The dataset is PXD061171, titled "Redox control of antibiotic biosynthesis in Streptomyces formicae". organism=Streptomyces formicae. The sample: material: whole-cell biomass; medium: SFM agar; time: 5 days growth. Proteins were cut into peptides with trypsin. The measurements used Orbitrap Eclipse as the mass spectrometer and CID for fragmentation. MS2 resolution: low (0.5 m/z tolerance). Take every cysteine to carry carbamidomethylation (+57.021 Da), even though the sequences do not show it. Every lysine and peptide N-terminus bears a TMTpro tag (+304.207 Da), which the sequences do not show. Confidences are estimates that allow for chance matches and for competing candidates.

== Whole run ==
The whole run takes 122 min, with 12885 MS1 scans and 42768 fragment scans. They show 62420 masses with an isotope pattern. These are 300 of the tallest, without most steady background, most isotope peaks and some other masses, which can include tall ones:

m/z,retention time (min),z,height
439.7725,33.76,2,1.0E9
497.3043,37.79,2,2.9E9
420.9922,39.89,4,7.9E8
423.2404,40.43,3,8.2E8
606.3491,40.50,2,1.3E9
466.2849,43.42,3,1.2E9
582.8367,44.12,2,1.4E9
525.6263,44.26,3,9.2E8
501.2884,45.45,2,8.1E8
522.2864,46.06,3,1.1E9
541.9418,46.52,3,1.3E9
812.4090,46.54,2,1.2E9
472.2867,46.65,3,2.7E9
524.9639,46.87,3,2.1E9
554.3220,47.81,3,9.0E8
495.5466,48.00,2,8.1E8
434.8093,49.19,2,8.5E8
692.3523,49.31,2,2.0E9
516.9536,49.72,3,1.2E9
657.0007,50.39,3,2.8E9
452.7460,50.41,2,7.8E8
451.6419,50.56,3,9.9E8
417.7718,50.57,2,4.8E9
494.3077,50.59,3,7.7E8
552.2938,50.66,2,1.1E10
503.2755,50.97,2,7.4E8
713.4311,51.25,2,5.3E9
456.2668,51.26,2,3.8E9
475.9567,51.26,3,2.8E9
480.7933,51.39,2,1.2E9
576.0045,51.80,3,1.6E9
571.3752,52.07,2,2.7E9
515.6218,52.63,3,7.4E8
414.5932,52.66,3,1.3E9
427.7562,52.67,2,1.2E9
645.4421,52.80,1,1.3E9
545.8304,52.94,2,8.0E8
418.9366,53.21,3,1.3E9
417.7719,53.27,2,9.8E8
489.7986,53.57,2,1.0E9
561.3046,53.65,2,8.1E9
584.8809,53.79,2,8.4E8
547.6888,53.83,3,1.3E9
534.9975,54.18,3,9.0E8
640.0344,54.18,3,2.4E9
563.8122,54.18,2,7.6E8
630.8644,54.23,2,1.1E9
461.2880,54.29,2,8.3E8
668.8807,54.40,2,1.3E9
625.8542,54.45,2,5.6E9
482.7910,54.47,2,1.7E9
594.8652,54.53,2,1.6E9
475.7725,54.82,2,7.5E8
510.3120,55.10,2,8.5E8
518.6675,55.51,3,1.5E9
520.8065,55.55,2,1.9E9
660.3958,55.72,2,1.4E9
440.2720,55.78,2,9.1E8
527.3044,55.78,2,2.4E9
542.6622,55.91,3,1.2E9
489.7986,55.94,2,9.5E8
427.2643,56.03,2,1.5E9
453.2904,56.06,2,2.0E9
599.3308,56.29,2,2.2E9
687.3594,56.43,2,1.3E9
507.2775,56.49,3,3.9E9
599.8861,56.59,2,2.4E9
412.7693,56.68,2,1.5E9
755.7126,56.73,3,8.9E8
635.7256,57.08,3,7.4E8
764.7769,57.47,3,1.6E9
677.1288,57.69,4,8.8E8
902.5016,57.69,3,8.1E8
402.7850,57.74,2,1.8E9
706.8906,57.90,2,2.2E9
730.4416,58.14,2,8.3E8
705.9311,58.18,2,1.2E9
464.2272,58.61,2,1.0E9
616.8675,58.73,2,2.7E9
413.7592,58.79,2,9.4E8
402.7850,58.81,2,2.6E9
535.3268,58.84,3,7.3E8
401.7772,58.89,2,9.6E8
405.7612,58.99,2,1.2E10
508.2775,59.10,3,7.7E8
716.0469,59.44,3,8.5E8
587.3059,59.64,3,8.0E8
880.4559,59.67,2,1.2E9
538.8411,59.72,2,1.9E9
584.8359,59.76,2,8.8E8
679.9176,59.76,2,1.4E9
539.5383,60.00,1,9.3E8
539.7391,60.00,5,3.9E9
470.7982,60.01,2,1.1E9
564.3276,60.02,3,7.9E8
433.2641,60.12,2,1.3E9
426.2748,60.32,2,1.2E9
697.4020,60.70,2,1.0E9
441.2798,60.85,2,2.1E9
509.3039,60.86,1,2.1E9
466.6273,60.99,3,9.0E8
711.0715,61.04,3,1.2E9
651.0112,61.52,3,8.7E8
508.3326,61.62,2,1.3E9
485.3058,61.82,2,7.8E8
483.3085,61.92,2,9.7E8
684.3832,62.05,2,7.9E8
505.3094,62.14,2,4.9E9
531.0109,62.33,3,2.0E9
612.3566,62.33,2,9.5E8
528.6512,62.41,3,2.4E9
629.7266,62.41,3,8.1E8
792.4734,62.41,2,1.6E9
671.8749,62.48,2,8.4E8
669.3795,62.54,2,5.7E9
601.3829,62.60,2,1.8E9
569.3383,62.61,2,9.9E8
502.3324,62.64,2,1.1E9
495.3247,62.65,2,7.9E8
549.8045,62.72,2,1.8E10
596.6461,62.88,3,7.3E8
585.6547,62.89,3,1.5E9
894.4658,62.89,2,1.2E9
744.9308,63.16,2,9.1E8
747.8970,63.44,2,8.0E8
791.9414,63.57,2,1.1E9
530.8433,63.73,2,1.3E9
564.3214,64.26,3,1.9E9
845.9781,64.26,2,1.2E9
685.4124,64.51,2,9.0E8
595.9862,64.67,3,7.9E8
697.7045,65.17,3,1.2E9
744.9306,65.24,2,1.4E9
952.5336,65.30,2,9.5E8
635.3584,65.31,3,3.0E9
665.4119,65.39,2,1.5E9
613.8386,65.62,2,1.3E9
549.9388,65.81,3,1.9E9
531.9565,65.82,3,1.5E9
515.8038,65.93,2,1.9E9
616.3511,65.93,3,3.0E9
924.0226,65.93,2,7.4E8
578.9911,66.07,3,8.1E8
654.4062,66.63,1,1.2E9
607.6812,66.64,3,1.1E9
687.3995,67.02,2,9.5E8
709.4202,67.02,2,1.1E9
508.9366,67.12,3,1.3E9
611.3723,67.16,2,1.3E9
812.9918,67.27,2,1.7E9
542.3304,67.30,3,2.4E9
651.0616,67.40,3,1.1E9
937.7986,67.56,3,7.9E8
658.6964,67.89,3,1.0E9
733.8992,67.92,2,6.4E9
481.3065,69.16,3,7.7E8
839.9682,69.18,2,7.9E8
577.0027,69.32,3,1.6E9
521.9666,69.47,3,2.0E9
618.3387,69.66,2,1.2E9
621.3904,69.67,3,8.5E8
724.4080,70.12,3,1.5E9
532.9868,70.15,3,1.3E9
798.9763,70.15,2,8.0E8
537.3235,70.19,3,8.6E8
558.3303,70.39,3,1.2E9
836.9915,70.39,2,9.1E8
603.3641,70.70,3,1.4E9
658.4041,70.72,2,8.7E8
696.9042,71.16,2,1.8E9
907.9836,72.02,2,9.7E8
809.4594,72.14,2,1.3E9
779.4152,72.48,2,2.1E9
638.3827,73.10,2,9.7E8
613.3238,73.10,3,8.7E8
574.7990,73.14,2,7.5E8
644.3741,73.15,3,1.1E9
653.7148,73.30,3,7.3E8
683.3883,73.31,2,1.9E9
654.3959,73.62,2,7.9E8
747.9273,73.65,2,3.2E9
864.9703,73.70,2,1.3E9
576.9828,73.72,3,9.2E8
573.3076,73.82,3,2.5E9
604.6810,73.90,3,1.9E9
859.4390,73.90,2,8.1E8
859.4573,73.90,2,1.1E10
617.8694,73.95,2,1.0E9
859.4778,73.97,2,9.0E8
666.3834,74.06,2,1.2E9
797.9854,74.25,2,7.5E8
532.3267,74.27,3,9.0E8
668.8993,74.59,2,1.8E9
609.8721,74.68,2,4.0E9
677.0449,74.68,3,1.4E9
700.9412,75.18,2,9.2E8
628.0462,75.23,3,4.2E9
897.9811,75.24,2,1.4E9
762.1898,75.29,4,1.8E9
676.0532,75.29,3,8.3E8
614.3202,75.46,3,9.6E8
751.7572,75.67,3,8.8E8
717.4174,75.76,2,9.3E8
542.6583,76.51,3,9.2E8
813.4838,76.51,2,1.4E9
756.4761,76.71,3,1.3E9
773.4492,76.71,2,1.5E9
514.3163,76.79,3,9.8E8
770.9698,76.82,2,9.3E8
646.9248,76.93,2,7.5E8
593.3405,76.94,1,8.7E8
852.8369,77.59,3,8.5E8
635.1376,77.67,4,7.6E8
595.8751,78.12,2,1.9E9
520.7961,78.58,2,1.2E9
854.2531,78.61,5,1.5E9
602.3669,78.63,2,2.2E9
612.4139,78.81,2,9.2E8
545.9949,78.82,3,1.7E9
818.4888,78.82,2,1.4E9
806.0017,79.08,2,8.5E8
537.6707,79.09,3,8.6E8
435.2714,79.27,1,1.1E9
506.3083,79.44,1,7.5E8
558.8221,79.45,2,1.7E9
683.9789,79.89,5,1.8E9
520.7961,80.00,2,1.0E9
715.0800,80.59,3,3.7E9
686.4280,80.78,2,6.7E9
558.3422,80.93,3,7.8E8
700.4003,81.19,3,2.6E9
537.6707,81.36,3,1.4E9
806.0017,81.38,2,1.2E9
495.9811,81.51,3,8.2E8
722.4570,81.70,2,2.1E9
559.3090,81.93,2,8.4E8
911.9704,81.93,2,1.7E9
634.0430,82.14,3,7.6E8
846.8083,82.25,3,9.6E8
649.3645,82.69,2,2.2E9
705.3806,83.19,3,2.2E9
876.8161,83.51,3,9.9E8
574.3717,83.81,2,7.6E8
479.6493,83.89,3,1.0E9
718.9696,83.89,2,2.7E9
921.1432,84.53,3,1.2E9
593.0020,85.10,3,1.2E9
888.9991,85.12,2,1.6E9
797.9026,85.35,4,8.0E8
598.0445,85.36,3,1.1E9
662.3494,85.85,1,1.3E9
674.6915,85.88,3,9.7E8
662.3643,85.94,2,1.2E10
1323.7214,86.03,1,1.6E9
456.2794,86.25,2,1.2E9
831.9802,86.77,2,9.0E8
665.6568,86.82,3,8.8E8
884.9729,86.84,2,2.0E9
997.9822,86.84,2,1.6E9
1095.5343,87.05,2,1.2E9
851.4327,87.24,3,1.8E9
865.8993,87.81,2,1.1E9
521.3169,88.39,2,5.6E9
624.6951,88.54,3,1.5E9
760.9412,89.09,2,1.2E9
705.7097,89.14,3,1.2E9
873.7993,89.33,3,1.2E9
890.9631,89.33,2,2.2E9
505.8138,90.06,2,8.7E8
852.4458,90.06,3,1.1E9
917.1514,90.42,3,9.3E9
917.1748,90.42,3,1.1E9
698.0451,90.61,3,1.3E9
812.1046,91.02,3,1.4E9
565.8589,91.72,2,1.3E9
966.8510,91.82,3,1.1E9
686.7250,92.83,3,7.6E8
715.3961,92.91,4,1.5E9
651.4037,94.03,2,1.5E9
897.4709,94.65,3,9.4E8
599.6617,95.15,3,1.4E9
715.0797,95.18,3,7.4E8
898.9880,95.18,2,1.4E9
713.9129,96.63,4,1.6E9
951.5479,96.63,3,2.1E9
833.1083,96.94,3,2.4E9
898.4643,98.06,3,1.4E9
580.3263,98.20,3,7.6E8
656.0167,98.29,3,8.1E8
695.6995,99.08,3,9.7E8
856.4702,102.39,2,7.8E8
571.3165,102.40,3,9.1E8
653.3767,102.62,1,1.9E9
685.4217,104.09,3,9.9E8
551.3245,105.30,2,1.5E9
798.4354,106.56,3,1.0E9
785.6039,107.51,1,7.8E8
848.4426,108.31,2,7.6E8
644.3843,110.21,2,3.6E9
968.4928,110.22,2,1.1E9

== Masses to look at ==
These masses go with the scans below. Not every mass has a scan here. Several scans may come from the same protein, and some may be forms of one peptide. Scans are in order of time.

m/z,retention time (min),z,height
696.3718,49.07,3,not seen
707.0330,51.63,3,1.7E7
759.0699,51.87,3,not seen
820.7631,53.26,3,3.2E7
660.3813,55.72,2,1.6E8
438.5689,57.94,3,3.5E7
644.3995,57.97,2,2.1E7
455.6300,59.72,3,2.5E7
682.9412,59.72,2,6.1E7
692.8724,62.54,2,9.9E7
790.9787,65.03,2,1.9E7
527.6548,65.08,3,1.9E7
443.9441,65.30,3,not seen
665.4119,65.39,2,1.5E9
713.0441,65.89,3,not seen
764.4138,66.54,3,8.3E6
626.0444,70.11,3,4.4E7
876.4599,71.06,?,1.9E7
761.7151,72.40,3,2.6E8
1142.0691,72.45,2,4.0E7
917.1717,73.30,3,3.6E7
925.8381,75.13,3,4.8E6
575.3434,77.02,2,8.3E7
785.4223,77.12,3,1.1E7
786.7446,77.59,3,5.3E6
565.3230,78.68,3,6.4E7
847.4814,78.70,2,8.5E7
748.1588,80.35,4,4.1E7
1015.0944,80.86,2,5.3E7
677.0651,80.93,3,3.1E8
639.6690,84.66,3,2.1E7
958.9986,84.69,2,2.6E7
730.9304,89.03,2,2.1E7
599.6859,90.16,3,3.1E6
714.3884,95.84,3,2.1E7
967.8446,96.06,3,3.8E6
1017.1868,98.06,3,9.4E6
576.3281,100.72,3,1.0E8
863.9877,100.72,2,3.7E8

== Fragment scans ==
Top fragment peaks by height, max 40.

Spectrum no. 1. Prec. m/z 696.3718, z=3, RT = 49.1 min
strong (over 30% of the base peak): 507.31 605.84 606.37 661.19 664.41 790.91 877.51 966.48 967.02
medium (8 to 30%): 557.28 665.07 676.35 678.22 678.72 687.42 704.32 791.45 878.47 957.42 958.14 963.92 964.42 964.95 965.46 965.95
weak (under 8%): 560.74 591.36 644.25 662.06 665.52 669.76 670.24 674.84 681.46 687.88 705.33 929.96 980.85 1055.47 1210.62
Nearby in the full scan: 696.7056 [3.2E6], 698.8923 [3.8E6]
Annotated peaks: none made
Top hit: no peptide assigned

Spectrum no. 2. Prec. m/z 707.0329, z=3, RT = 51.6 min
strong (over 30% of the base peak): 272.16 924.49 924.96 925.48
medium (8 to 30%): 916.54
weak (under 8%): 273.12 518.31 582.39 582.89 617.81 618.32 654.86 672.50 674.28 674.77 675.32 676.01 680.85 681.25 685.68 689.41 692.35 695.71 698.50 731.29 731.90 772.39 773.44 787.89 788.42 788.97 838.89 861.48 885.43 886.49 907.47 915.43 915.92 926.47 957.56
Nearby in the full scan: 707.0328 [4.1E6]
Annotated peaks: 272.16 is y2+ | 582.39 is b8++ | 617.81 is b9++ | 692.35 is b3+ | 772.39 is y7+ | 787.89 is b12++ | 885.43 is y8+ | 907.47 is b6+ | 924.96 is b15++
Top hit: SYHGGTQQAINLTGDPR
Reliability: near certain
Not ruled out: none in contention

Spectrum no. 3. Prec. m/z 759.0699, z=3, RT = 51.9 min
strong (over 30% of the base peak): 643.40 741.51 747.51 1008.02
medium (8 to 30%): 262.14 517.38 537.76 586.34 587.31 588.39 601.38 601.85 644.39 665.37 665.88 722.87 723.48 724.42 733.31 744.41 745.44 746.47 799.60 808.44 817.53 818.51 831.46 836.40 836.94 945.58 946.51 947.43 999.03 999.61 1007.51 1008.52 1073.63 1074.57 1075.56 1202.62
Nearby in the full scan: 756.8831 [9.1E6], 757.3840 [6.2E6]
Annotated peaks: 262.14 is y2+ | 517.38 is b2+ | 537.76 is y10++ | 586.34 is y5+ | 587.31 is y5+ iso1 | 601.38 is b9++ | 643.40 is y6+ | 644.39 is y6+ iso1 | 665.37 is b10++ | 722.87 is b11++ | 744.41 is y7+ | 745.44 is y7+ iso1 | 746.47 is b5+ | 799.60 is b6-H2O+ | 817.53 is b6+ | 818.51 is b6+ iso1 | 831.46 is y8+ | 945.58 is b7+ | 946.51 is y9+ | 947.43 is y9+ iso1 | 1008.02 is b17++ | 1073.63 is b8+ | 1074.57 is y10+ | 1075.56 is y10+ iso1 | 1202.62 is y11+
Top hit: LVAGTAQQQQDSTGPQVSR
Reliability: near certain
Not ruled out: none in contention

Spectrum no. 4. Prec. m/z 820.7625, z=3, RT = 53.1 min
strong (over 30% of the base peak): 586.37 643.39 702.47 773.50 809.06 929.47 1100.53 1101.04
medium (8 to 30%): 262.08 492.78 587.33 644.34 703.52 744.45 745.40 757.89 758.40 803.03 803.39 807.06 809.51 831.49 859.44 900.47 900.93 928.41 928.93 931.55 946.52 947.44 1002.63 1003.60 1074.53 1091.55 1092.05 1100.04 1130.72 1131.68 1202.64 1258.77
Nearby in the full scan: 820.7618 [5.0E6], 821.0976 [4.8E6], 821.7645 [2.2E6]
Compared with scan 3, this peptide measures about 185.08 Da heavier. Shared peaks include scan 3's y2+, y5+, y6+, y7+, y8+, y9+, y10+ and y11+. Moved by the same mass: that scan's b2+ to 702.47 (b4+ here), b5+ to 931.55 (b7+ here), b6+ to 1002.63 (b8+ here), b7+ to 1130.72 (b9+ here), b8+ to 1258.77 (b10+ here).
Annotated peaks: 262.08 is y2+ | 586.37 is y5+ | 587.33 is y5+ iso1 | 643.39 is y6+ | 644.34 is y6+ iso1 | 702.47 is b4+ | 703.52 is b4+ iso1 | 744.45 is y7+ | 745.40 is y7+ iso1 | 758.40 is b12++ | 773.50 is b5+ | 831.49 is y8+ | 859.44 is b14++ | 900.47 is b15-H2O++ | 928.41 is y9-H2O+ | 929.47 is y18++ | 931.55 is b7+ | 946.52 is y9+ | 947.44 is y9+ iso1 | 1002.63 is b8+ | 1003.60 is b8+ iso1 | 1074.53 is y10+ | 1100.53 is b19++ | 1130.72 is b9+ | 1131.68 is b9+ iso1 | 1202.64 is y11+ | 1258.77 is b10+
Top hit: ANLVAGTAQQQQDSTGPQVSR
Reliability: near certain
Not ruled out: none in contention

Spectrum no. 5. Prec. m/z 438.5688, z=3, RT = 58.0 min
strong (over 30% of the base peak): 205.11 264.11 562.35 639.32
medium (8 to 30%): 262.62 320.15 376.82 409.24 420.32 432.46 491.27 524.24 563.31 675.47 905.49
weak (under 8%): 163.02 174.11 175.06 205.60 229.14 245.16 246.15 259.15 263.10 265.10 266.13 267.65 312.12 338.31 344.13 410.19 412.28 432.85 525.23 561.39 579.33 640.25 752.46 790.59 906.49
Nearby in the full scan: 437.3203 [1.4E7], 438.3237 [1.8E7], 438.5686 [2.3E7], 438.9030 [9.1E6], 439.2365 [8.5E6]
Annotated peaks: 175.06 is y1+ | 205.11 is y3++ | 262.62 is y4++ | 312.12 is y2+ | 320.15 is y5++ | 376.82 is y6++ | 409.24 is y3+ | 410.19 is y3+ iso1 | 412.28 is y7++ | 491.27 is b1+ | 524.24 is y4+ | 525.23 is y4+ iso1 | 561.39 is b7-H2O++ | 562.35 is b2+ | 563.31 is b2+ iso1 | 639.32 is y5+ | 640.25 is y5+ iso1 | 675.47 is b3+ | 752.46 is y6+ | 790.59 is b4+ | 905.49 is b5+ | 906.49 is b5+ iso1
Top hit: WALDDPHR
Reliability: near certain
Not ruled out: none in contention

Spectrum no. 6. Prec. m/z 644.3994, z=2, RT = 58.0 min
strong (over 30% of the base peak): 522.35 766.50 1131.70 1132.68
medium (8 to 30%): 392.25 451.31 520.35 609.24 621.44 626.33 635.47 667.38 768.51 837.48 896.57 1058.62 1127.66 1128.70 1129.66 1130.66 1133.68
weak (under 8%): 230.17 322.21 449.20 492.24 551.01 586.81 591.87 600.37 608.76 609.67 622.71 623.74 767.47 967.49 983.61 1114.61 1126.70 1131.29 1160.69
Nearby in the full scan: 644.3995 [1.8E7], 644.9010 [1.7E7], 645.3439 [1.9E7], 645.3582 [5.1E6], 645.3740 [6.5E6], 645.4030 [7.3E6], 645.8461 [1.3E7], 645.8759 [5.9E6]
Annotated peaks: 392.25 is b1+ | 449.20 is b2+ | 451.31 is y1+ | 492.24 is a3+ | 520.35 is b3+ | 522.35 is y2+ | 621.44 is y3+ | 635.47 is precursor-H2O++ | 667.38 is b4+ | 766.50 is b5+ | 767.47 is b5+ iso1 | 768.51 is y4+ | 837.48 is b6+ | 896.57 is y6+
Top hit: SGAFVAK
Reliability: near certain
Not ruled out: none in contention

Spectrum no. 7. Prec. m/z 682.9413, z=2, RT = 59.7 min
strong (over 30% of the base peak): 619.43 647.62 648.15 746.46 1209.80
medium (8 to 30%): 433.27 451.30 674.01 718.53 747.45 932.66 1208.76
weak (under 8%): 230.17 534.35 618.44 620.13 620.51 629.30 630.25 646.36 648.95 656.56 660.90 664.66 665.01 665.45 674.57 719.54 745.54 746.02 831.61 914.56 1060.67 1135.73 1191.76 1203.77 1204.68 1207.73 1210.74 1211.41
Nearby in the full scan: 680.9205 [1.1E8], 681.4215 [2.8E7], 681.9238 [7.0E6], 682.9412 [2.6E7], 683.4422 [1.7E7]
Annotated peaks: 433.27 is b1+ | 451.30 is y1+ | 534.35 is b2+ | 619.43 is y3+ or a3+ | 647.62 is b3+ | 674.01 is precursor-H2O++ | 718.53 is y4+ | 719.54 is y4+ iso1 | 746.46 is b4+ | 747.45 is b4+ iso1 | 831.61 is y5+ | 914.56 is b6+ | 932.66 is y6+
Top hit: QTLVPAK
Reliability: near certain
Not ruled out: none in contention

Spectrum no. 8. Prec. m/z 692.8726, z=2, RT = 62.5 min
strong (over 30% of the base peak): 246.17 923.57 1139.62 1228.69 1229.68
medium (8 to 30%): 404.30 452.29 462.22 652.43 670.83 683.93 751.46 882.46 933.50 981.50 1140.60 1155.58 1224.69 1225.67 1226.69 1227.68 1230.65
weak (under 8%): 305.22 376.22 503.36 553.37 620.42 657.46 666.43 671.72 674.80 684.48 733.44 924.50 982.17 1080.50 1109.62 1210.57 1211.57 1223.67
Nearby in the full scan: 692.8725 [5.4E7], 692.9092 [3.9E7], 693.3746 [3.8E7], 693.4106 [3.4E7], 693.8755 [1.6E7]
Annotated peaks: 246.17 is y2+ | 452.29 is b1+ | 462.22 is y4+ | 553.37 is b2+ | 652.43 is b3+ | 683.93 is precursor-H2O++ | 751.46 is b4+ | 923.57 is b6+ | 924.50 is b6+ iso1 | 933.50 is y9+ | 1139.62 is b8+ | 1140.60 is b8+ iso1 | 1210.57 is b9+ | 1211.57 is b9+ iso1
Top hit: FTVVGDTDAR
Reliability: near certain
Not ruled out: none in contention

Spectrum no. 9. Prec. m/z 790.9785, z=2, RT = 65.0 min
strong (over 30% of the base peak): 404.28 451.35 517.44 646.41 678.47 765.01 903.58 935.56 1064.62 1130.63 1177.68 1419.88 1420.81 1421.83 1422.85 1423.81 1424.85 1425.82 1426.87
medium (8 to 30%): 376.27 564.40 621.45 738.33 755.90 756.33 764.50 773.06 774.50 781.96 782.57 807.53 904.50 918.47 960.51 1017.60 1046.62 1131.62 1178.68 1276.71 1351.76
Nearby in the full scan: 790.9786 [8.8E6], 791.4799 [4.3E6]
Annotated peaks: 376.27 is a1+ | 404.28 is b1+ | 451.35 is y1+ | 517.44 is b2+ | 564.40 is y2+ | 621.45 is y3+ | 646.41 is b3+ | 678.47 is y4+ | 774.50 is b4+ | 781.96 is precursor-H2O++ | 807.53 is y5+ | 903.58 is b5+ | 904.50 is b5+ iso1 | 918.47 is y6-NH3+ | 935.56 is y6+ | 960.51 is b6+ | 1017.60 is b7+ | 1046.62 is y7-H2O+ | 1064.62 is y7+ | 1130.63 is b8+ | 1131.62 is b8+ iso1 | 1177.68 is y8+ | 1178.68 is y8+ iso1
Top hit: VLEQEGGIK
Reliability: near certain
Not ruled out: none in contention

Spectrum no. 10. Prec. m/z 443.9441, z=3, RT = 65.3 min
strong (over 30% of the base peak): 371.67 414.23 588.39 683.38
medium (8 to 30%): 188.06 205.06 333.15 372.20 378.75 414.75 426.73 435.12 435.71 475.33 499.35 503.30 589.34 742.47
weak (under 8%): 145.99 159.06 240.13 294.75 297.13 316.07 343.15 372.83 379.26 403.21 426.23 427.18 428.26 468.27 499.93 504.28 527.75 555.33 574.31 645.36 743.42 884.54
Annotated peaks: 316.07 is y3-NH3+ | 333.15 is y3+ | 371.67 is y8++ | 378.75 is b5++ | 414.23 is b6++ | 475.33 is b2+ | 499.35 is b8++ | 503.30 is y5+ | 504.28 is y5+ iso1 | 527.75 is b9++ | 574.31 is y6+ | 588.39 is b3+ | 589.34 is b3+ iso1 | 645.36 is y7+ | 742.47 is y8+ | 743.42 is y8+ iso1 | 884.54 is b7+
Top hit: AVIPAAGLGTR
Reliability: near certain
Not ruled out: none in contention

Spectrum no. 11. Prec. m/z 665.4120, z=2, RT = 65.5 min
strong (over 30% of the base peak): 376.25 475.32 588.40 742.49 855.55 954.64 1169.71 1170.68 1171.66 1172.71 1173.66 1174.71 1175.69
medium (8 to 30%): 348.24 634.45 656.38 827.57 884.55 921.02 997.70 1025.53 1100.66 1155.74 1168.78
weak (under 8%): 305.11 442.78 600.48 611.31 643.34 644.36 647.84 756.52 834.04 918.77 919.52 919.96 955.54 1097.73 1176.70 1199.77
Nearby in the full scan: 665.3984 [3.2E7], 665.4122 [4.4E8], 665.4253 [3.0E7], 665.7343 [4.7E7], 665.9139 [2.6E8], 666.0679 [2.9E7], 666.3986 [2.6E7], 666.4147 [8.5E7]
Same neutral mass as scan 10, in a different charge state and at about the same time. Shared peaks include scan 10's b2+, b3+, b7+ and y8+.
Annotated peaks: 348.24 is a1+ | 376.25 is b1+ | 475.32 is b2+ | 588.40 is b3+ | 656.38 is precursor-H2O++ | 742.49 is y8+ | 756.52 is b5+ | 827.57 is b6+ | 855.55 is y9+ | 884.55 is b7+ | 954.64 is y10+ | 955.54 is y10+ iso1 | 997.70 is b8+ | 1155.74 is b10+
Top hit: AVIPAAGLGTR
Reliability: near certain
Not ruled out: none in contention

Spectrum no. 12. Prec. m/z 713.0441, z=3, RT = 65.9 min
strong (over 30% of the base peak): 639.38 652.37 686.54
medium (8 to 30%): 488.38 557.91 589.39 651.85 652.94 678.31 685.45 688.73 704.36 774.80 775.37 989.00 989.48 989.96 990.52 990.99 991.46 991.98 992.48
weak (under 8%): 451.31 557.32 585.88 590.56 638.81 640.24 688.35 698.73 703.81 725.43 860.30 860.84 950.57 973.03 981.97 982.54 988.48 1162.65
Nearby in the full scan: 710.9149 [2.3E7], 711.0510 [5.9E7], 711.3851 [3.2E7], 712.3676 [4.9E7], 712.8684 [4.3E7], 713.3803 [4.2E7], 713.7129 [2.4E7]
Annotated peaks: 488.38 is y8++ | 589.39 is y5+ | 590.56 is y5+ iso1 | 704.36 is y6+ | 725.43 is b4+ | 774.80 is b12++ | 860.30 is y16++ | 950.57 is b7+ | 973.03 is b16-H2O++ | 981.97 is b16++ | 1162.65 is b9+
Top hit: LSGYPGAPDRDDLSTLR
Reliability: very likely
Not ruled out: none in contention

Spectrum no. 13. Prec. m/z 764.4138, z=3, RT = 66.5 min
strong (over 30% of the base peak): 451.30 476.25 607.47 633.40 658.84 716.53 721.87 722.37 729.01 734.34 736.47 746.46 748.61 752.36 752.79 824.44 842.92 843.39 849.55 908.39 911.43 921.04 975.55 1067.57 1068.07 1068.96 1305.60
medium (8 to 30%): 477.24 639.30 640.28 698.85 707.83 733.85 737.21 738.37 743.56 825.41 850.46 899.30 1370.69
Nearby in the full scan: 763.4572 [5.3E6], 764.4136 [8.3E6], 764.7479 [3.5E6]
Annotated peaks: 451.30 is y1+ | 607.47 is y3+ | 639.30 is y14+++ | 658.84 is y9++ | 707.83 is y10-NH3++ or y10-H2O++ | 716.53 is y10++ | 721.87 is b10++ | 736.47 is y4+ | 842.92 is b12++ | 849.55 is y5+ | 850.46 is y5+ iso1 | 921.04 is b14++ | 975.55 is b6+ | 1305.60 is b9+
Top hit: AVQQEDGSWHIEGVK
Reliability: near certain
Not ruled out: none in contention

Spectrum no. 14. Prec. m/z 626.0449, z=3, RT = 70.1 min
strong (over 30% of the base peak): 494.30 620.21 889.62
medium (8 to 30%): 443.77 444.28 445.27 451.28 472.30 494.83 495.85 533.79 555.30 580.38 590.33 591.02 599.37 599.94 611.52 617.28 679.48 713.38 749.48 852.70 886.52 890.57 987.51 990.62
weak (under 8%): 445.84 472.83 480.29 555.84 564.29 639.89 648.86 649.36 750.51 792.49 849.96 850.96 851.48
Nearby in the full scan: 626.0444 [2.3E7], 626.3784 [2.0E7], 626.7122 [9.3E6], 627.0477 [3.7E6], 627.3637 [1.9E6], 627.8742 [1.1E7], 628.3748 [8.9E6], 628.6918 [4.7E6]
Annotated peaks: 443.77 is b5++ | 445.27 is y5++ | 451.28 is y1+ | 494.30 is b6++ | 533.79 is b7-H2O++ | 564.29 is y7++ | 580.38 is y2+ | 590.33 is b8-H2O++ | 599.37 is b8++ | 620.21 is precursor-H2O+++ | 639.89 is b9-H2O++ | 649.36 is b9++ | 679.48 is y3+ | 713.38 is b10++ | 749.48 is b4+ | 750.51 is b4+ iso1 | 792.49 is y4+ | 886.52 is b5+ | 889.62 is y5+ | 890.57 is y5+ iso1 | 987.51 is b6+ | 990.62 is y6+
Top hit: TFPVHTPIVEK
Reliability: near certain
Not ruled out: none in contention

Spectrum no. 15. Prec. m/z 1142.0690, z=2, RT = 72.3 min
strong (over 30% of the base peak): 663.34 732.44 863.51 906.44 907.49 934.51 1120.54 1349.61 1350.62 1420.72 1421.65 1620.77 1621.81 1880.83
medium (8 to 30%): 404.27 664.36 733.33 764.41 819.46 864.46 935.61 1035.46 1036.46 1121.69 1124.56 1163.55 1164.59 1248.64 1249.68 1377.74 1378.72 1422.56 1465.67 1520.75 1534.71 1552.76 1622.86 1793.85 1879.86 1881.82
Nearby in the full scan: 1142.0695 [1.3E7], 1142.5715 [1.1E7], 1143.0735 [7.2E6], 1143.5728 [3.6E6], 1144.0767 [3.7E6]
Annotated peaks: 404.27 is b1+ | 663.34 is b4+ | 664.36 is b4+ iso1 | 732.44 is y6+ | 733.33 is y6+ iso1 | 764.41 is b5+ | 819.46 is y7+ | 863.51 is b6+ | 864.46 is b6+ iso1 | 906.44 is y8+ | 934.51 is b7+ | 935.61 is b7+ iso1 | 1035.46 is y9+ | 1036.46 is y9+ iso1 | 1120.54 is b8+ | 1121.69 is b8+ iso1 | 1163.55 is y10+ | 1248.64 is b9+ | 1349.61 is y11+ | 1377.74 is b10+ | 1420.72 is y12+ | 1534.71 is b12-NH3+ | 1620.77 is y14+ | 1879.86 is y17+
Top hit: VSGDTVAWQESSPFGQQR
Reliability: near certain
Not ruled out: none in contention

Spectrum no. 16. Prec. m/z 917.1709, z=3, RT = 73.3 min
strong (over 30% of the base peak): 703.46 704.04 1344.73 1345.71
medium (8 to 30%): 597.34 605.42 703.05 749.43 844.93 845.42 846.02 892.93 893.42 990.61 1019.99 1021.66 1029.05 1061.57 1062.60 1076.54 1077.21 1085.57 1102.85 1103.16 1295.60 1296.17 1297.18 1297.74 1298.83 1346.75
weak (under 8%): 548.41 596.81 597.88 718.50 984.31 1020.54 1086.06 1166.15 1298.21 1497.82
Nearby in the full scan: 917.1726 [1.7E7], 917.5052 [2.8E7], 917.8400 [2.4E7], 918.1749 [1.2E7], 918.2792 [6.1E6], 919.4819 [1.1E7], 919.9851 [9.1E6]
Annotated peaks: 597.34 is b5++ | 703.46 is b7++ | 845.42 is b10++ | 893.42 is y8+ | 990.61 is y9+ | 1020.54 is b14-H2O++ | 1061.57 is y10+ | 1344.73 is y13+ | 1345.71 is y13+ iso1
Top hit: DLVEKPDPADAPSNYAIIGR
Reliability: very likely
Not ruled out: none in contention

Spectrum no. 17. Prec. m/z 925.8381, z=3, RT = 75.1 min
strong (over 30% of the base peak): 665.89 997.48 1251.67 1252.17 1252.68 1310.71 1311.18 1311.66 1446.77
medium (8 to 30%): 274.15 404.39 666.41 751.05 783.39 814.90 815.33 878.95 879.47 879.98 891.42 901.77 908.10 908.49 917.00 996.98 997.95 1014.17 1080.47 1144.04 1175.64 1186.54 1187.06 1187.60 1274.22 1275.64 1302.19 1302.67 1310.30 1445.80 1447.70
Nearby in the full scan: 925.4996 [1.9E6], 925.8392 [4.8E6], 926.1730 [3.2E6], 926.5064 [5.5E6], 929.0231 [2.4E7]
Annotated peaks: 274.15 is y2+ | 404.39 is b1+ | 665.89 is b6++ | 751.05 is b8++ | 783.39 is b4+ | 814.90 is b9++ | 879.47 is b10++ | 997.48 is y15++ | 1144.04 is b15++ | 1187.06 is y18++ | 1251.67 is b17++ | 1275.64 is y11+ | 1302.67 is a6+ | 1445.80 is y13+
Top hit: VYTDKDGIQQVSTEITDVR
Reliability: very likely
Not ruled out: none in contention

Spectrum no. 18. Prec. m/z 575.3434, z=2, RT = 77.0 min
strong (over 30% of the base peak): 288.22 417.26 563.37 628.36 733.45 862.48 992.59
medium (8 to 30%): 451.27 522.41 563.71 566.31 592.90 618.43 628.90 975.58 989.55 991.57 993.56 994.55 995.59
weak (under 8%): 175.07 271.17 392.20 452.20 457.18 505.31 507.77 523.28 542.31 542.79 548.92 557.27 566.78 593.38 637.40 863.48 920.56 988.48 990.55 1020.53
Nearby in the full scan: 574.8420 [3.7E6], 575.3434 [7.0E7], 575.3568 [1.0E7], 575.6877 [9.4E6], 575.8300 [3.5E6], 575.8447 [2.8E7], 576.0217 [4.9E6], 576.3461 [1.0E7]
Annotated peaks: 175.07 is y1+ | 271.17 is y2-NH3+ | 288.22 is y2+ | 392.20 is b1+ | 417.26 is y3+ | 505.31 is b2+ | 566.31 is precursor-H2O++ | 618.43 is b3+ | 628.36 is y5-NH3+ | 733.45 is b4+ | 862.48 is b5+ | 863.48 is b5+ iso1 | 975.58 is b6+
Top hit: SILDELR
Reliability: near certain
Not ruled out: none in contention

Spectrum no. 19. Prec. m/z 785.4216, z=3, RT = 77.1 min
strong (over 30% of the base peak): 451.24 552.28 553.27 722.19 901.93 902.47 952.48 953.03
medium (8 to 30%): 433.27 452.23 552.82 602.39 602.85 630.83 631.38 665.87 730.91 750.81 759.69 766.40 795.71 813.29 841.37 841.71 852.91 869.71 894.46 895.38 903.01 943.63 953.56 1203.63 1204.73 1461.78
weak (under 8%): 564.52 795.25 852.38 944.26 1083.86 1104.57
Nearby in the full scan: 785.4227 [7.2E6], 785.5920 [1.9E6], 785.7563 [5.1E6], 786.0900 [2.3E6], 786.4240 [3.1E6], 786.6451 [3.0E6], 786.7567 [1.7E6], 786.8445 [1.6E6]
Annotated peaks: 433.27 is y4-H2O+ | 451.24 is y4+ | 452.23 is y4+ iso1 | 552.28 is y5+ | 552.82 is b8++ | 602.39 is b9++ | 630.83 is b10++ | 665.87 is b11-H2O++ or b11-NH3++ | 722.19 is b12-H2O++ | 730.91 is b12++ | 766.40 is y7+ | 795.25 is b13++ | 894.46 is y8+ | 895.38 is y8+ iso1 | 902.47 is b15++ | 943.63 is b16-H2O++ | 952.48 is b16++ | 1104.57 is b8+ | 1203.63 is b9+ | 1204.73 is b9+ iso1
Top hit: SLQATGLEVGSIQDVTPTPH
Reliability: very likely
Not ruled out: none in contention

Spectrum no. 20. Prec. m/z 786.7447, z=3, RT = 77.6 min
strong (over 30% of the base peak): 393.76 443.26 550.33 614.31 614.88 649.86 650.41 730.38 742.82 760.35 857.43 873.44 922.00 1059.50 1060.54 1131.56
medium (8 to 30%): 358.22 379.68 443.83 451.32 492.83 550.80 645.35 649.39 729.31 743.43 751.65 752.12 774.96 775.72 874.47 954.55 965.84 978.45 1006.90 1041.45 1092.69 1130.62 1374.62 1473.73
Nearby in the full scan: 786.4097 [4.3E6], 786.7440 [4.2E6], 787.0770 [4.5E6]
Annotated peaks: 393.76 is b5++ | 443.26 is b6++ | 492.83 is b7++ | 550.33 is b8++ | 614.31 is b9++ | 645.35 is y6+ | 649.39 is b4+ | 649.86 is b10++ | 742.82 is b11++ | 760.35 is y7+ | 857.43 is b13++ | 873.44 is y8+ | 874.47 is y8+ iso1 | 978.45 is b15++ | 1006.90 is b16++ | 1041.45 is y9-H2O+ | 1059.50 is y9+ | 1130.62 is y10+
Top hit: SISGHVVDQAWIDELGNGR with an M+1 precursor
Reliability: toss-up
Not ruled out: SISGHVVDQ(+0.98)AWIDELGNGR - toss-up
A deamidated peptide is hard to tell from a heavier isotope of the unmodified one.

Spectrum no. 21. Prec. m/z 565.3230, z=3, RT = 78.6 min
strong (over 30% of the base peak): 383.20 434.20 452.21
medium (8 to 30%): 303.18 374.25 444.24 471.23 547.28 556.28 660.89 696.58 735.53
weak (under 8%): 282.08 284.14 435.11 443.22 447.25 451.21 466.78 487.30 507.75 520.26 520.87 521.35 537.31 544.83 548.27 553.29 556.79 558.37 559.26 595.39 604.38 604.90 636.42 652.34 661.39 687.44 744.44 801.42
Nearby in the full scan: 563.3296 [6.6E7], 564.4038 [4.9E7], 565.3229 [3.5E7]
Annotated peaks: 303.18 is y3+ | 374.25 is y4+ | 452.21 is b1+ or y10++ | 471.23 is y11-H2O++ | 487.30 is y5+ | 537.31 is a2+ | 556.28 is y13-H2O++ | 558.37 is y6+ | 604.38 is b10++ | 636.42 is b3+ | 660.89 is b11++ | 687.44 is y7+ | 696.58 is b12++ | 735.53 is b4+ | 744.44 is y8+ | 801.42 is y9+
Top hit: FLAVGTGGEALAGAR
Reliability: near certain
Not ruled out: none in contention

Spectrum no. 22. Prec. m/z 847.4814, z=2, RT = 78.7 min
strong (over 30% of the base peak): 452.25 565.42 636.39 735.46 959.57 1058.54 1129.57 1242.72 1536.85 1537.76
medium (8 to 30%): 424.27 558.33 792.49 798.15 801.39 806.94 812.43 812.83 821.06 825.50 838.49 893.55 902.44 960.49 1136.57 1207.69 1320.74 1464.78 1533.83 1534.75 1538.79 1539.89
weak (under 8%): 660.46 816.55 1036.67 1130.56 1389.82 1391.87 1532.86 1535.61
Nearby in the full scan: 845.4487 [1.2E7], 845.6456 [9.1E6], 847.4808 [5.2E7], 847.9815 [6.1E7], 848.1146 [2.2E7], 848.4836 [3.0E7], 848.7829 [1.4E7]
Same neutral mass as scan 21, at another charge and at about the same time. Recurring here: scan 21's b3+, b4+, y6+ and y9+.
Annotated peaks: 424.27 is a1+ | 452.25 is b1+ | 558.33 is y6+ | 565.42 is b2+ or y13++ | 636.39 is b3+ | 735.46 is b4+ | 792.49 is b5+ | 801.39 is y9+ | 838.49 is precursor-H2O++ | 893.55 is b6+ | 902.44 is y10+ | 959.57 is y11+ | 960.49 is y11+ iso1 | 1058.54 is y12+ | 1129.57 is y13+ | 1130.56 is y13+ iso1 | 1136.57 is b9+ | 1207.69 is b10+ | 1242.72 is y14+ | 1320.74 is b11+ | 1391.87 is b12+
Top hit: FLAVGTGGEALAGAR
Reliability: near certain
Not ruled out: none in contention

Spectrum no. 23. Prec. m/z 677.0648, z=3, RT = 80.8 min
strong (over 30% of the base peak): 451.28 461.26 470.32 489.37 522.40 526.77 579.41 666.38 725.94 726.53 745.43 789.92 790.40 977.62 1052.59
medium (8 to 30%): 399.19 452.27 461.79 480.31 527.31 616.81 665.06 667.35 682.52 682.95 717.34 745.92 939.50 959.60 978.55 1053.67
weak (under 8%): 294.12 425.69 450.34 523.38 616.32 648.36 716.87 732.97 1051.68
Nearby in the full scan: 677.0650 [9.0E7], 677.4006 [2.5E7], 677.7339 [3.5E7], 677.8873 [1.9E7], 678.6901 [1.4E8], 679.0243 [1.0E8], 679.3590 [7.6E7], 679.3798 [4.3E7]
Annotated peaks: 451.28 is y1+ | 452.27 is y1+ iso1 | 480.31 is y7-H2O++ | 489.37 is y7++ | 522.40 is y2+ | 523.38 is y2+ iso1 | 526.77 is b7++ | 579.41 is y3+ | 616.81 is b9-H2O++ | 648.36 is y4-H2O+ | 666.38 is y4+ | 682.52 is b10++ | 725.94 is b11++ | 745.43 is b12-H2O++ | 789.92 is b13++ | 939.50 is b6+ | 959.60 is y7-H2O+ | 977.62 is y7+ | 978.55 is y7+ iso1 | 1052.59 is b7+ | 1053.67 is b7+ iso1
Top hit: YEVATALPTLSGAK
Reliability: near certain
Not ruled out: none in contention

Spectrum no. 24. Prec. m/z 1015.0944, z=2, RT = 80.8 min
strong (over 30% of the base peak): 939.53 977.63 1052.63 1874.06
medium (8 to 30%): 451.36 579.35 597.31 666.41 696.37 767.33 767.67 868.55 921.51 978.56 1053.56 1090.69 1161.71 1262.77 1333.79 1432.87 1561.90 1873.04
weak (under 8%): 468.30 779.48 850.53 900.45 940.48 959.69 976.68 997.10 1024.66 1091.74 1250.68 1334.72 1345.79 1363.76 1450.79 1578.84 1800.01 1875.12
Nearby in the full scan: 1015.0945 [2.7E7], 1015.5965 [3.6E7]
Same neutral mass as scan 23, at another charge and at about the same time. Shared peaks include scan 23's b6+, b7+, y1+, y4+ and y7+.
Annotated peaks: 451.36 is y1+ | 468.30 is b1+ | 579.35 is y3+ or b2-H2O+ | 597.31 is b2+ | 666.41 is y4+ | 696.37 is b3+ | 767.33 is b4+ | 779.48 is y5+ | 850.53 is b5-H2O+ | 868.55 is b5+ | 921.51 is b6-H2O+ | 939.53 is b6+ | 940.48 is b6+ iso1 | 959.69 is y7-H2O+ | 977.63 is y7+ | 978.56 is y7+ iso1 | 1024.66 is a7+ | 1052.63 is b7+ | 1053.56 is b7+ iso1 | 1090.69 is y8+ | 1091.74 is y8+ iso1 | 1161.71 is y9+ | 1250.68 is b9+ | 1262.77 is y10+ | 1333.79 is y11+ | 1334.72 is y11+ iso1 | 1345.79 is b10-H2O+ | 1363.76 is b10+ | 1432.87 is y12+ | 1450.79 is b11+ | 1561.90 is y13+ | 1578.84 is b13+
Top hit: YEVATALPTLSGAK
Reliability: near certain
Not ruled out: none in contention

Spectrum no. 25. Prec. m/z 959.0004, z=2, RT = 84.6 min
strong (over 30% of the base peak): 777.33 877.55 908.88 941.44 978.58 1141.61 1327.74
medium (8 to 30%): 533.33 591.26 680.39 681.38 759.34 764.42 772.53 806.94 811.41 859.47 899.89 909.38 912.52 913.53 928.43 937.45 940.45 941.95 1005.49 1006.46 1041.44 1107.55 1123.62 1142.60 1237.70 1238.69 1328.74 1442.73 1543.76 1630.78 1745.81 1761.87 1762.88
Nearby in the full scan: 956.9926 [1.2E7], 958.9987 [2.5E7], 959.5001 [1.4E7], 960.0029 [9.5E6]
Annotated peaks: 680.39 is y6+ or b3-H2O+ | 811.41 is b4+ | 908.88 is y8+ | 912.52 is b5+ | 1005.49 is y9+ | 1237.70 is b8+
Top hit: TEYLTPLDGFTEAR
Reliability: likely
Not ruled out: none in contention

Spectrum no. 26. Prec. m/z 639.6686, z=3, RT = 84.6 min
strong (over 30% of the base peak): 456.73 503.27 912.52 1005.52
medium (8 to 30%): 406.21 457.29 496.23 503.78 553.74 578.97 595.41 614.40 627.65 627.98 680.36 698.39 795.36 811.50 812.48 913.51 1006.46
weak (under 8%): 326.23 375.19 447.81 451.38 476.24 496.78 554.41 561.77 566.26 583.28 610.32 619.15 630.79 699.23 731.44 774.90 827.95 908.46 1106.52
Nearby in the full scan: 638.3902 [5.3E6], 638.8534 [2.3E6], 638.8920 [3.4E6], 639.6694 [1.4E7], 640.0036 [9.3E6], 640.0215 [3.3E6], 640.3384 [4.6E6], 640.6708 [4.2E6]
Annotated peaks: 375.19 is y3+ | 406.21 is b1+ | 456.73 is b5++ | 476.24 is y4+ | 503.27 is y9++ | 553.74 is y10++ | 561.77 is b7++ | 680.36 is y6+ | 698.39 is b3+ | 699.23 is b3+ iso1 | 795.36 is y7+ | 811.50 is b4+ | 812.48 is b4+ iso1 | 908.46 is y8+ | 912.52 is b5+ | 913.51 is b5+ iso1 | 1005.52 is y9+ | 1006.46 is y9+ iso1 | 1106.52 is y10+
Top hit: TEYLTPLDGFTEAR
Reliability: near certain
Not ruled out: none in contention

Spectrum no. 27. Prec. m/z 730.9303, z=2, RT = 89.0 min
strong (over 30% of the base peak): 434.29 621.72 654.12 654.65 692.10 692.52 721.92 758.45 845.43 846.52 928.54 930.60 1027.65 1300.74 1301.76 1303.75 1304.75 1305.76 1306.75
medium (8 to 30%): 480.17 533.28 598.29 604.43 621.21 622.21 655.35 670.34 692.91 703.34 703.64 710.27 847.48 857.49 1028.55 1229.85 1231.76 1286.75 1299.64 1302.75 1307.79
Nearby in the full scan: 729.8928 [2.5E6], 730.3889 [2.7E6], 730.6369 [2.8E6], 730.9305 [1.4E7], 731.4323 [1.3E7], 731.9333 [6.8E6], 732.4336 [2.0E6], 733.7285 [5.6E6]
Annotated peaks: 434.29 is b1+ | 533.28 is b2+ | 604.43 is b3+ | 703.34 is b4+ | 721.92 is precursor-H2O++ | 758.45 is y7+ | 857.49 is y8+ | 928.54 is y9+ | 930.60 is b7+ | 1027.65 is y10+ | 1028.55 is y10+ iso1 | 1229.85 is b9+ | 1286.75 is b10+
Top hit: EVAVGLGWLGR
Reliability: near certain
Not ruled out: none in contention

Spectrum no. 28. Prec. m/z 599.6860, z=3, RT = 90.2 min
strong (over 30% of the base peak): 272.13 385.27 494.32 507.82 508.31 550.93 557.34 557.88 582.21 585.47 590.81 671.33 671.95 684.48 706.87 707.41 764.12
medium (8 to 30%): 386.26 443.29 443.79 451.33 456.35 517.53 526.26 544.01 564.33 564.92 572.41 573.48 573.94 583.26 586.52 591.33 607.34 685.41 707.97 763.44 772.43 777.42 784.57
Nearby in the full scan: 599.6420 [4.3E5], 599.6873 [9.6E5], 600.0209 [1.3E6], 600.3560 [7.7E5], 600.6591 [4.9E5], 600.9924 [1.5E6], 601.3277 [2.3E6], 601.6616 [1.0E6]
Annotated peaks: 272.13 is y2+ | 385.27 is y3+ | 386.26 is y3+ iso1 | 456.35 is y4+ | 507.82 is b6++ | 557.34 is b7++ | 585.47 is y5+ | 586.52 is y5+ iso1 | 671.33 is b9++ | 684.48 is y6+ | 685.41 is y6+ iso1 | 706.87 is b10++ | 763.44 is b11++ | 772.43 is b4+
Top hit: LPEQLEVVEALPR
Reliability: very likely
Not ruled out: none in contention

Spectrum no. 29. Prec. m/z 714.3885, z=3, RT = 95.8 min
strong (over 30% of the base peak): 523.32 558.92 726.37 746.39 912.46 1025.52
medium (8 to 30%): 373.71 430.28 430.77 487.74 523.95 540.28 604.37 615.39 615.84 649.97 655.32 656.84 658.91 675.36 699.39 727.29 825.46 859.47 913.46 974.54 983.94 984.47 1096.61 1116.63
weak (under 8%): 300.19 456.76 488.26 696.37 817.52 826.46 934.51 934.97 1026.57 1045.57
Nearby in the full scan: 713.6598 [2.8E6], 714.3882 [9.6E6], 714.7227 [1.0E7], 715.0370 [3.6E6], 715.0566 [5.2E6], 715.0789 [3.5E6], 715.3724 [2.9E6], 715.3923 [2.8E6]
Annotated peaks: 373.71 is b5++ | 430.28 is b6++ | 456.76 is y8++ | 487.74 is b7++ | 523.32 is b8++ or y4-NH3+ | 540.28 is y4+ | 558.92 is b9++ | 604.37 is b3+ | 615.39 is b10++ | 649.97 is b11-H2O++ | 655.32 is y5+ | 658.91 is b11++ | 675.36 is b4+ | 699.39 is b12-H2O++ | 726.37 is y6+ | 727.29 is y6+ iso1 | 746.39 is b5+ | 825.46 is y7+ | 859.47 is b6+ | 912.46 is y8+ | 913.46 is y8+ iso1 | 934.51 is b16++ | 974.54 is b7+ | 983.94 is b17++ | 1025.52 is y9+ | 1026.57 is y9+ iso1 | 1045.57 is b8+ | 1096.61 is y10+ | 1116.63 is b9+
Top hit: EGLAALDAALSVADEHVR
Reliability: near certain
Not ruled out: none in contention

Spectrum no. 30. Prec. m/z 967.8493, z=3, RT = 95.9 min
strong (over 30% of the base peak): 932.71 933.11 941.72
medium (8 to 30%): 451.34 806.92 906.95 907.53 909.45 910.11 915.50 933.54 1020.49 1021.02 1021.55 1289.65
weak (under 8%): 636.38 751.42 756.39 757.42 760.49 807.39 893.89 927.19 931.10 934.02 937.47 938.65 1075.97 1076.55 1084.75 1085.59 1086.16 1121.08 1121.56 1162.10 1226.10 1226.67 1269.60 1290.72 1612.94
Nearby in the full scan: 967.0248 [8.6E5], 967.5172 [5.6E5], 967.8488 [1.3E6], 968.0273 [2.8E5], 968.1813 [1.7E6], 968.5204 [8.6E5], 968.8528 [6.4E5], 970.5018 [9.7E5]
Annotated peaks: 451.34 is y1+ | 636.38 is y3+ | 751.42 is y4+ | 760.49 is b5+ | 806.92 is y11++ | 909.45 is b15++ | 937.47 is y5+ | 938.65 is y5+ iso1 | 1021.02 is y15++ | 1075.97 is b17++ | 1084.75 is y6+ | 1121.08 is y17++ | 1162.10 is b19++ | 1226.10 is b20++ | 1269.60 is y8+ | 1289.65 is b10+ | 1290.72 is b10+ iso1 | 1612.94 is y11+
Top hit: SLVGVTDQGQPFVNAFWDGQK
Reliability: near certain
Not ruled out: none in contention

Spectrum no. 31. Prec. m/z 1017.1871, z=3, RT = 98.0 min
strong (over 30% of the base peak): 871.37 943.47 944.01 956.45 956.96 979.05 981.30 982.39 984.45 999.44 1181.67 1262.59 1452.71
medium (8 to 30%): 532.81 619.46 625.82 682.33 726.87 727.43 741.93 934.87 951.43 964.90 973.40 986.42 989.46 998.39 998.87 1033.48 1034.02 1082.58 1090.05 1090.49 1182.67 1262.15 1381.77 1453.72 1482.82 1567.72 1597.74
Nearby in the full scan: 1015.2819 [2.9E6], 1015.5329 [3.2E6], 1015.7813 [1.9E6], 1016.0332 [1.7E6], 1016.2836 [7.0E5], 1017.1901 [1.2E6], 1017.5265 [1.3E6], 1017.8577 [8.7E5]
Annotated peaks: 726.87 is y15++ | 741.93 is b11++ | 871.37 is y9+ | 934.87 is y19++ | 951.43 is b6-H2O+ | 984.45 is y10+ | 1033.48 is b17++ | 1082.58 is b7+ | 1090.05 is b18++ | 1181.67 is b8+ | 1182.67 is b8+ iso1 | 1262.59 is b21++ | 1381.77 is b10+ | 1452.71 is y15+ | 1453.72 is y15+ iso1 | 1482.82 is b11+ | 1567.72 is y16+ | 1597.74 is b12+
Top hit: STFNNTIVSITDPTGNVISWASAGHVG
Reliability: very likely
Not ruled out: none in contention

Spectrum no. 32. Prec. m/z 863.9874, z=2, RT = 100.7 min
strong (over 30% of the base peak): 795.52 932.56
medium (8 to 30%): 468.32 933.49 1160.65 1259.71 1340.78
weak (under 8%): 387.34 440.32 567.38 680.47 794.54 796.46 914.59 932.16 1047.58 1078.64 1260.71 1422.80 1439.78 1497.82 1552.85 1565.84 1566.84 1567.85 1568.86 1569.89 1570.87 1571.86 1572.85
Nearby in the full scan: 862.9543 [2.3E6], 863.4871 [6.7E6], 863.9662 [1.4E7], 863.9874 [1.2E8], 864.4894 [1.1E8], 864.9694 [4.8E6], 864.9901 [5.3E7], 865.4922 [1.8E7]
Annotated peaks: 387.34 is y3+ | 440.32 is a1+ | 468.32 is b1+ | 567.38 is b2+ | 680.47 is b3+ | 795.52 is b4+ | 796.46 is b4+ iso1 | 914.59 is y8-H2O+ | 932.56 is y8+ | 933.49 is y8+ iso1 | 1047.58 is y9+ | 1078.64 is b7+ | 1160.65 is y10+ | 1259.71 is y11+ | 1260.71 is y11+ iso1 | 1340.78 is b9+ | 1439.78 is b10+ | 1552.85 is b11+
Top hit: YVLDPSVFDVLR
Reliability: near certain
Not ruled out: none in contention

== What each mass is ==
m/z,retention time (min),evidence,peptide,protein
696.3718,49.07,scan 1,unknown,-
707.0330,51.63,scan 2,SYHGGTQQAINLTGDPR,Adenosylmethionine-8-amino-7-oxononanoate aminotransferase (A0A291QCQ7)
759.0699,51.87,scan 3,LVAGTAQQQQDSTGPQVSR,histidine kinase (A0A291QG21)
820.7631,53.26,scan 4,ANLVAGTAQQQQDSTGPQVSR,histidine kinase (A0A291QG21)
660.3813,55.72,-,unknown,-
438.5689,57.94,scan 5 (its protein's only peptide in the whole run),WALDDPHR,"Transcriptional regulator, TetR family (A0A291Q2S7) (rests on one peptide)"
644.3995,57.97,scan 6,SGAFVAK,Secreted protein (A0A291Q657)
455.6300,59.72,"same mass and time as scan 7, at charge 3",QTLVPAK,Zinc metalloproteinase / aureolysin (A0A291QKM1)
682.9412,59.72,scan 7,QTLVPAK,Zinc metalloproteinase / aureolysin (A0A291QKM1)
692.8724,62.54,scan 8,FTVVGDTDAR,Secreted protein (A0A291Q657)
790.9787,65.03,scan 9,VLEQEGGIK,histidine kinase (A0A291QG21)
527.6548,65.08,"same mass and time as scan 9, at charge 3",VLEQEGGIK,histidine kinase (A0A291QG21)
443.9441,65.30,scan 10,AVIPAAGLGTR,UTP--glucose-1-phosphate uridylyltransferase (A0A291Q9L7)
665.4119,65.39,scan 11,AVIPAAGLGTR,UTP--glucose-1-phosphate uridylyltransferase (A0A291Q9L7)
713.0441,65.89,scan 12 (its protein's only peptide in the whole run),LSGYPGAPDRDDLSTLR,Putative CbxX/CfqX family protein (A0A291Q3L6) (rests on one peptide)
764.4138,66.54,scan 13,AVQQEDGSWHIEGVK,Broad-specificity linear acyl-CoA dehydrogenase FadE5 (A0A291QCH4)
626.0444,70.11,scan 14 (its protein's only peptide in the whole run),TFPVHTPIVEK,rplS (rests on one peptide)
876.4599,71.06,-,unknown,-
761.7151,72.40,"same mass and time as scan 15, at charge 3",VSGDTVAWQESSPFGQQR,Zinc metalloproteinase / aureolysin (A0A291QKM1)
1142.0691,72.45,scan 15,VSGDTVAWQESSPFGQQR,Zinc metalloproteinase / aureolysin (A0A291QKM1)
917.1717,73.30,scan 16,DLVEKPDPADAPSNYAIIGR,UTP--glucose-1-phosphate uridylyltransferase (A0A291Q9L7)
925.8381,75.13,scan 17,VYTDKDGIQQVSTEITDVR,Zinc metalloproteinase / aureolysin (A0A291QKM1)
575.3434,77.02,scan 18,SILDELR,Broad-specificity linear acyl-CoA dehydrogenase FadE5 (A0A291QCH4)
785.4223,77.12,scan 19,SLQATGLEVGSIQDVTPTPH,rpsK
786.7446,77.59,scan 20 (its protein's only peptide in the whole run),SISGHVVDQAWIDELGNGR with an M+1 precursor (uncertain),Putative CbxX/CfqX family protein (A0A291Q3L6) (rests on one peptide)
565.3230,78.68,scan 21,FLAVGTGGEALAGAR,Broad-specificity linear acyl-CoA dehydrogenase FadE5 (A0A291QCH4)
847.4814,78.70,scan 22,FLAVGTGGEALAGAR,Broad-specificity linear acyl-CoA dehydrogenase FadE5 (A0A291QCH4)
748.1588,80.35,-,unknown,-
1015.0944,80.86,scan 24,YEVATALPTLSGAK,Zinc metalloproteinase / aureolysin (A0A291QKM1)
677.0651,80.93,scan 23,YEVATALPTLSGAK,Zinc metalloproteinase / aureolysin (A0A291QKM1)
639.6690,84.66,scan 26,TEYLTPLDGFTEAR,Zinc metalloproteinase / aureolysin (A0A291QKM1)
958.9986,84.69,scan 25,TEYLTPLDGFTEAR (uncertain),"Zinc metalloproteinase / aureolysin (A0A291QKM1), if the peptide is right"
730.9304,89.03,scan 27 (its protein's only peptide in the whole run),EVAVGLGWLGR,Serine/threonine protein kinase (A0ABY3WPQ0) (rests on one peptide)
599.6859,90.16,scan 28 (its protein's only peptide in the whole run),LPEQLEVVEALPR,Long-chain-fatty-acid--CoA ligase (A0A291QAP2) (rests on one peptide)
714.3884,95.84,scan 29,EGLAALDAALSVADEHVR,Adenosylmethionine-8-amino-7-oxononanoate aminotransferase (A0A291QCQ7)
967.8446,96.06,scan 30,SLVGVTDQGQPFVNAFWDGQK,Zinc metalloproteinase / aureolysin (A0A291QKM1)
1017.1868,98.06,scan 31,STFNNTIVSITDPTGNVISWASAGHVG,rpsK
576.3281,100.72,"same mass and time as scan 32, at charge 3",YVLDPSVFDVLR,UTP--glucose-1-phosphate uridylyltransferase (A0A291Q9L7)
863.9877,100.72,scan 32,YVLDPSVFDVLR,UTP--glucose-1-phosphate uridylyltransferase (A0A291Q9L7)

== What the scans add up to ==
- Scans 2 and 29: 2 peptides of Adenosylmethionine-8-amino-7-oxononanoate aminotransferase (KY5_4278, A0A291QCQ7). These scans cover residues 144-160 and 434-451 of its 451 residues.
- Scans 3, 4 and 9: 3 peptides of histidine kinase (KY5_5722c, A0A291QG21). These scans cover residues 353-361 and 1304-1324 of its 1361 residues.
- Scans 6 and 8: 2 peptides of Secreted protein (KY5_1957c, A0A291Q657). These scans cover residues 377-383 and 388-397 of its 600 residues.
- Scans 7, 15, 17, 23, 24, 26 and 30: 6 peptides of Zinc metalloproteinase / aureolysin (KY5_6977c, A0A291QKM1). These scans cover residues 409-429, 573-586, 732-749, 768-781, 787-805 and 809-815 of its 951 residues. Scan 25 may belong here too.
- Scans 10, 11, 16 and 32: 3 peptides of UTP--glucose-1-phosphate uridylyltransferase (KY5_3383c, A0A291Q9L7). These scans cover residues 14-24 and 196-227 of its 304 residues.
- Scans 12 and 20: 2 peptides of Putative CbxX/CfqX family protein (KY5_1184, A0A291Q3L6). These scans cover residues 553-571 and 588-604 of its 627 residues.
- Scans 13, 18, 21 and 22: 3 peptides of Broad-specificity linear acyl-CoA dehydrogenase FadE5 (KY5_4145c, A0A291QCH4). These scans cover residues 40-46, 180-194 and 478-492 of its 608 residues.
- Scans 19 and 31: 2 peptides of Small ribosomal subunit protein uS11 (rpsK, A0A291QDQ8). These scans cover residues 30-56 and 104-123 of its 134 residues.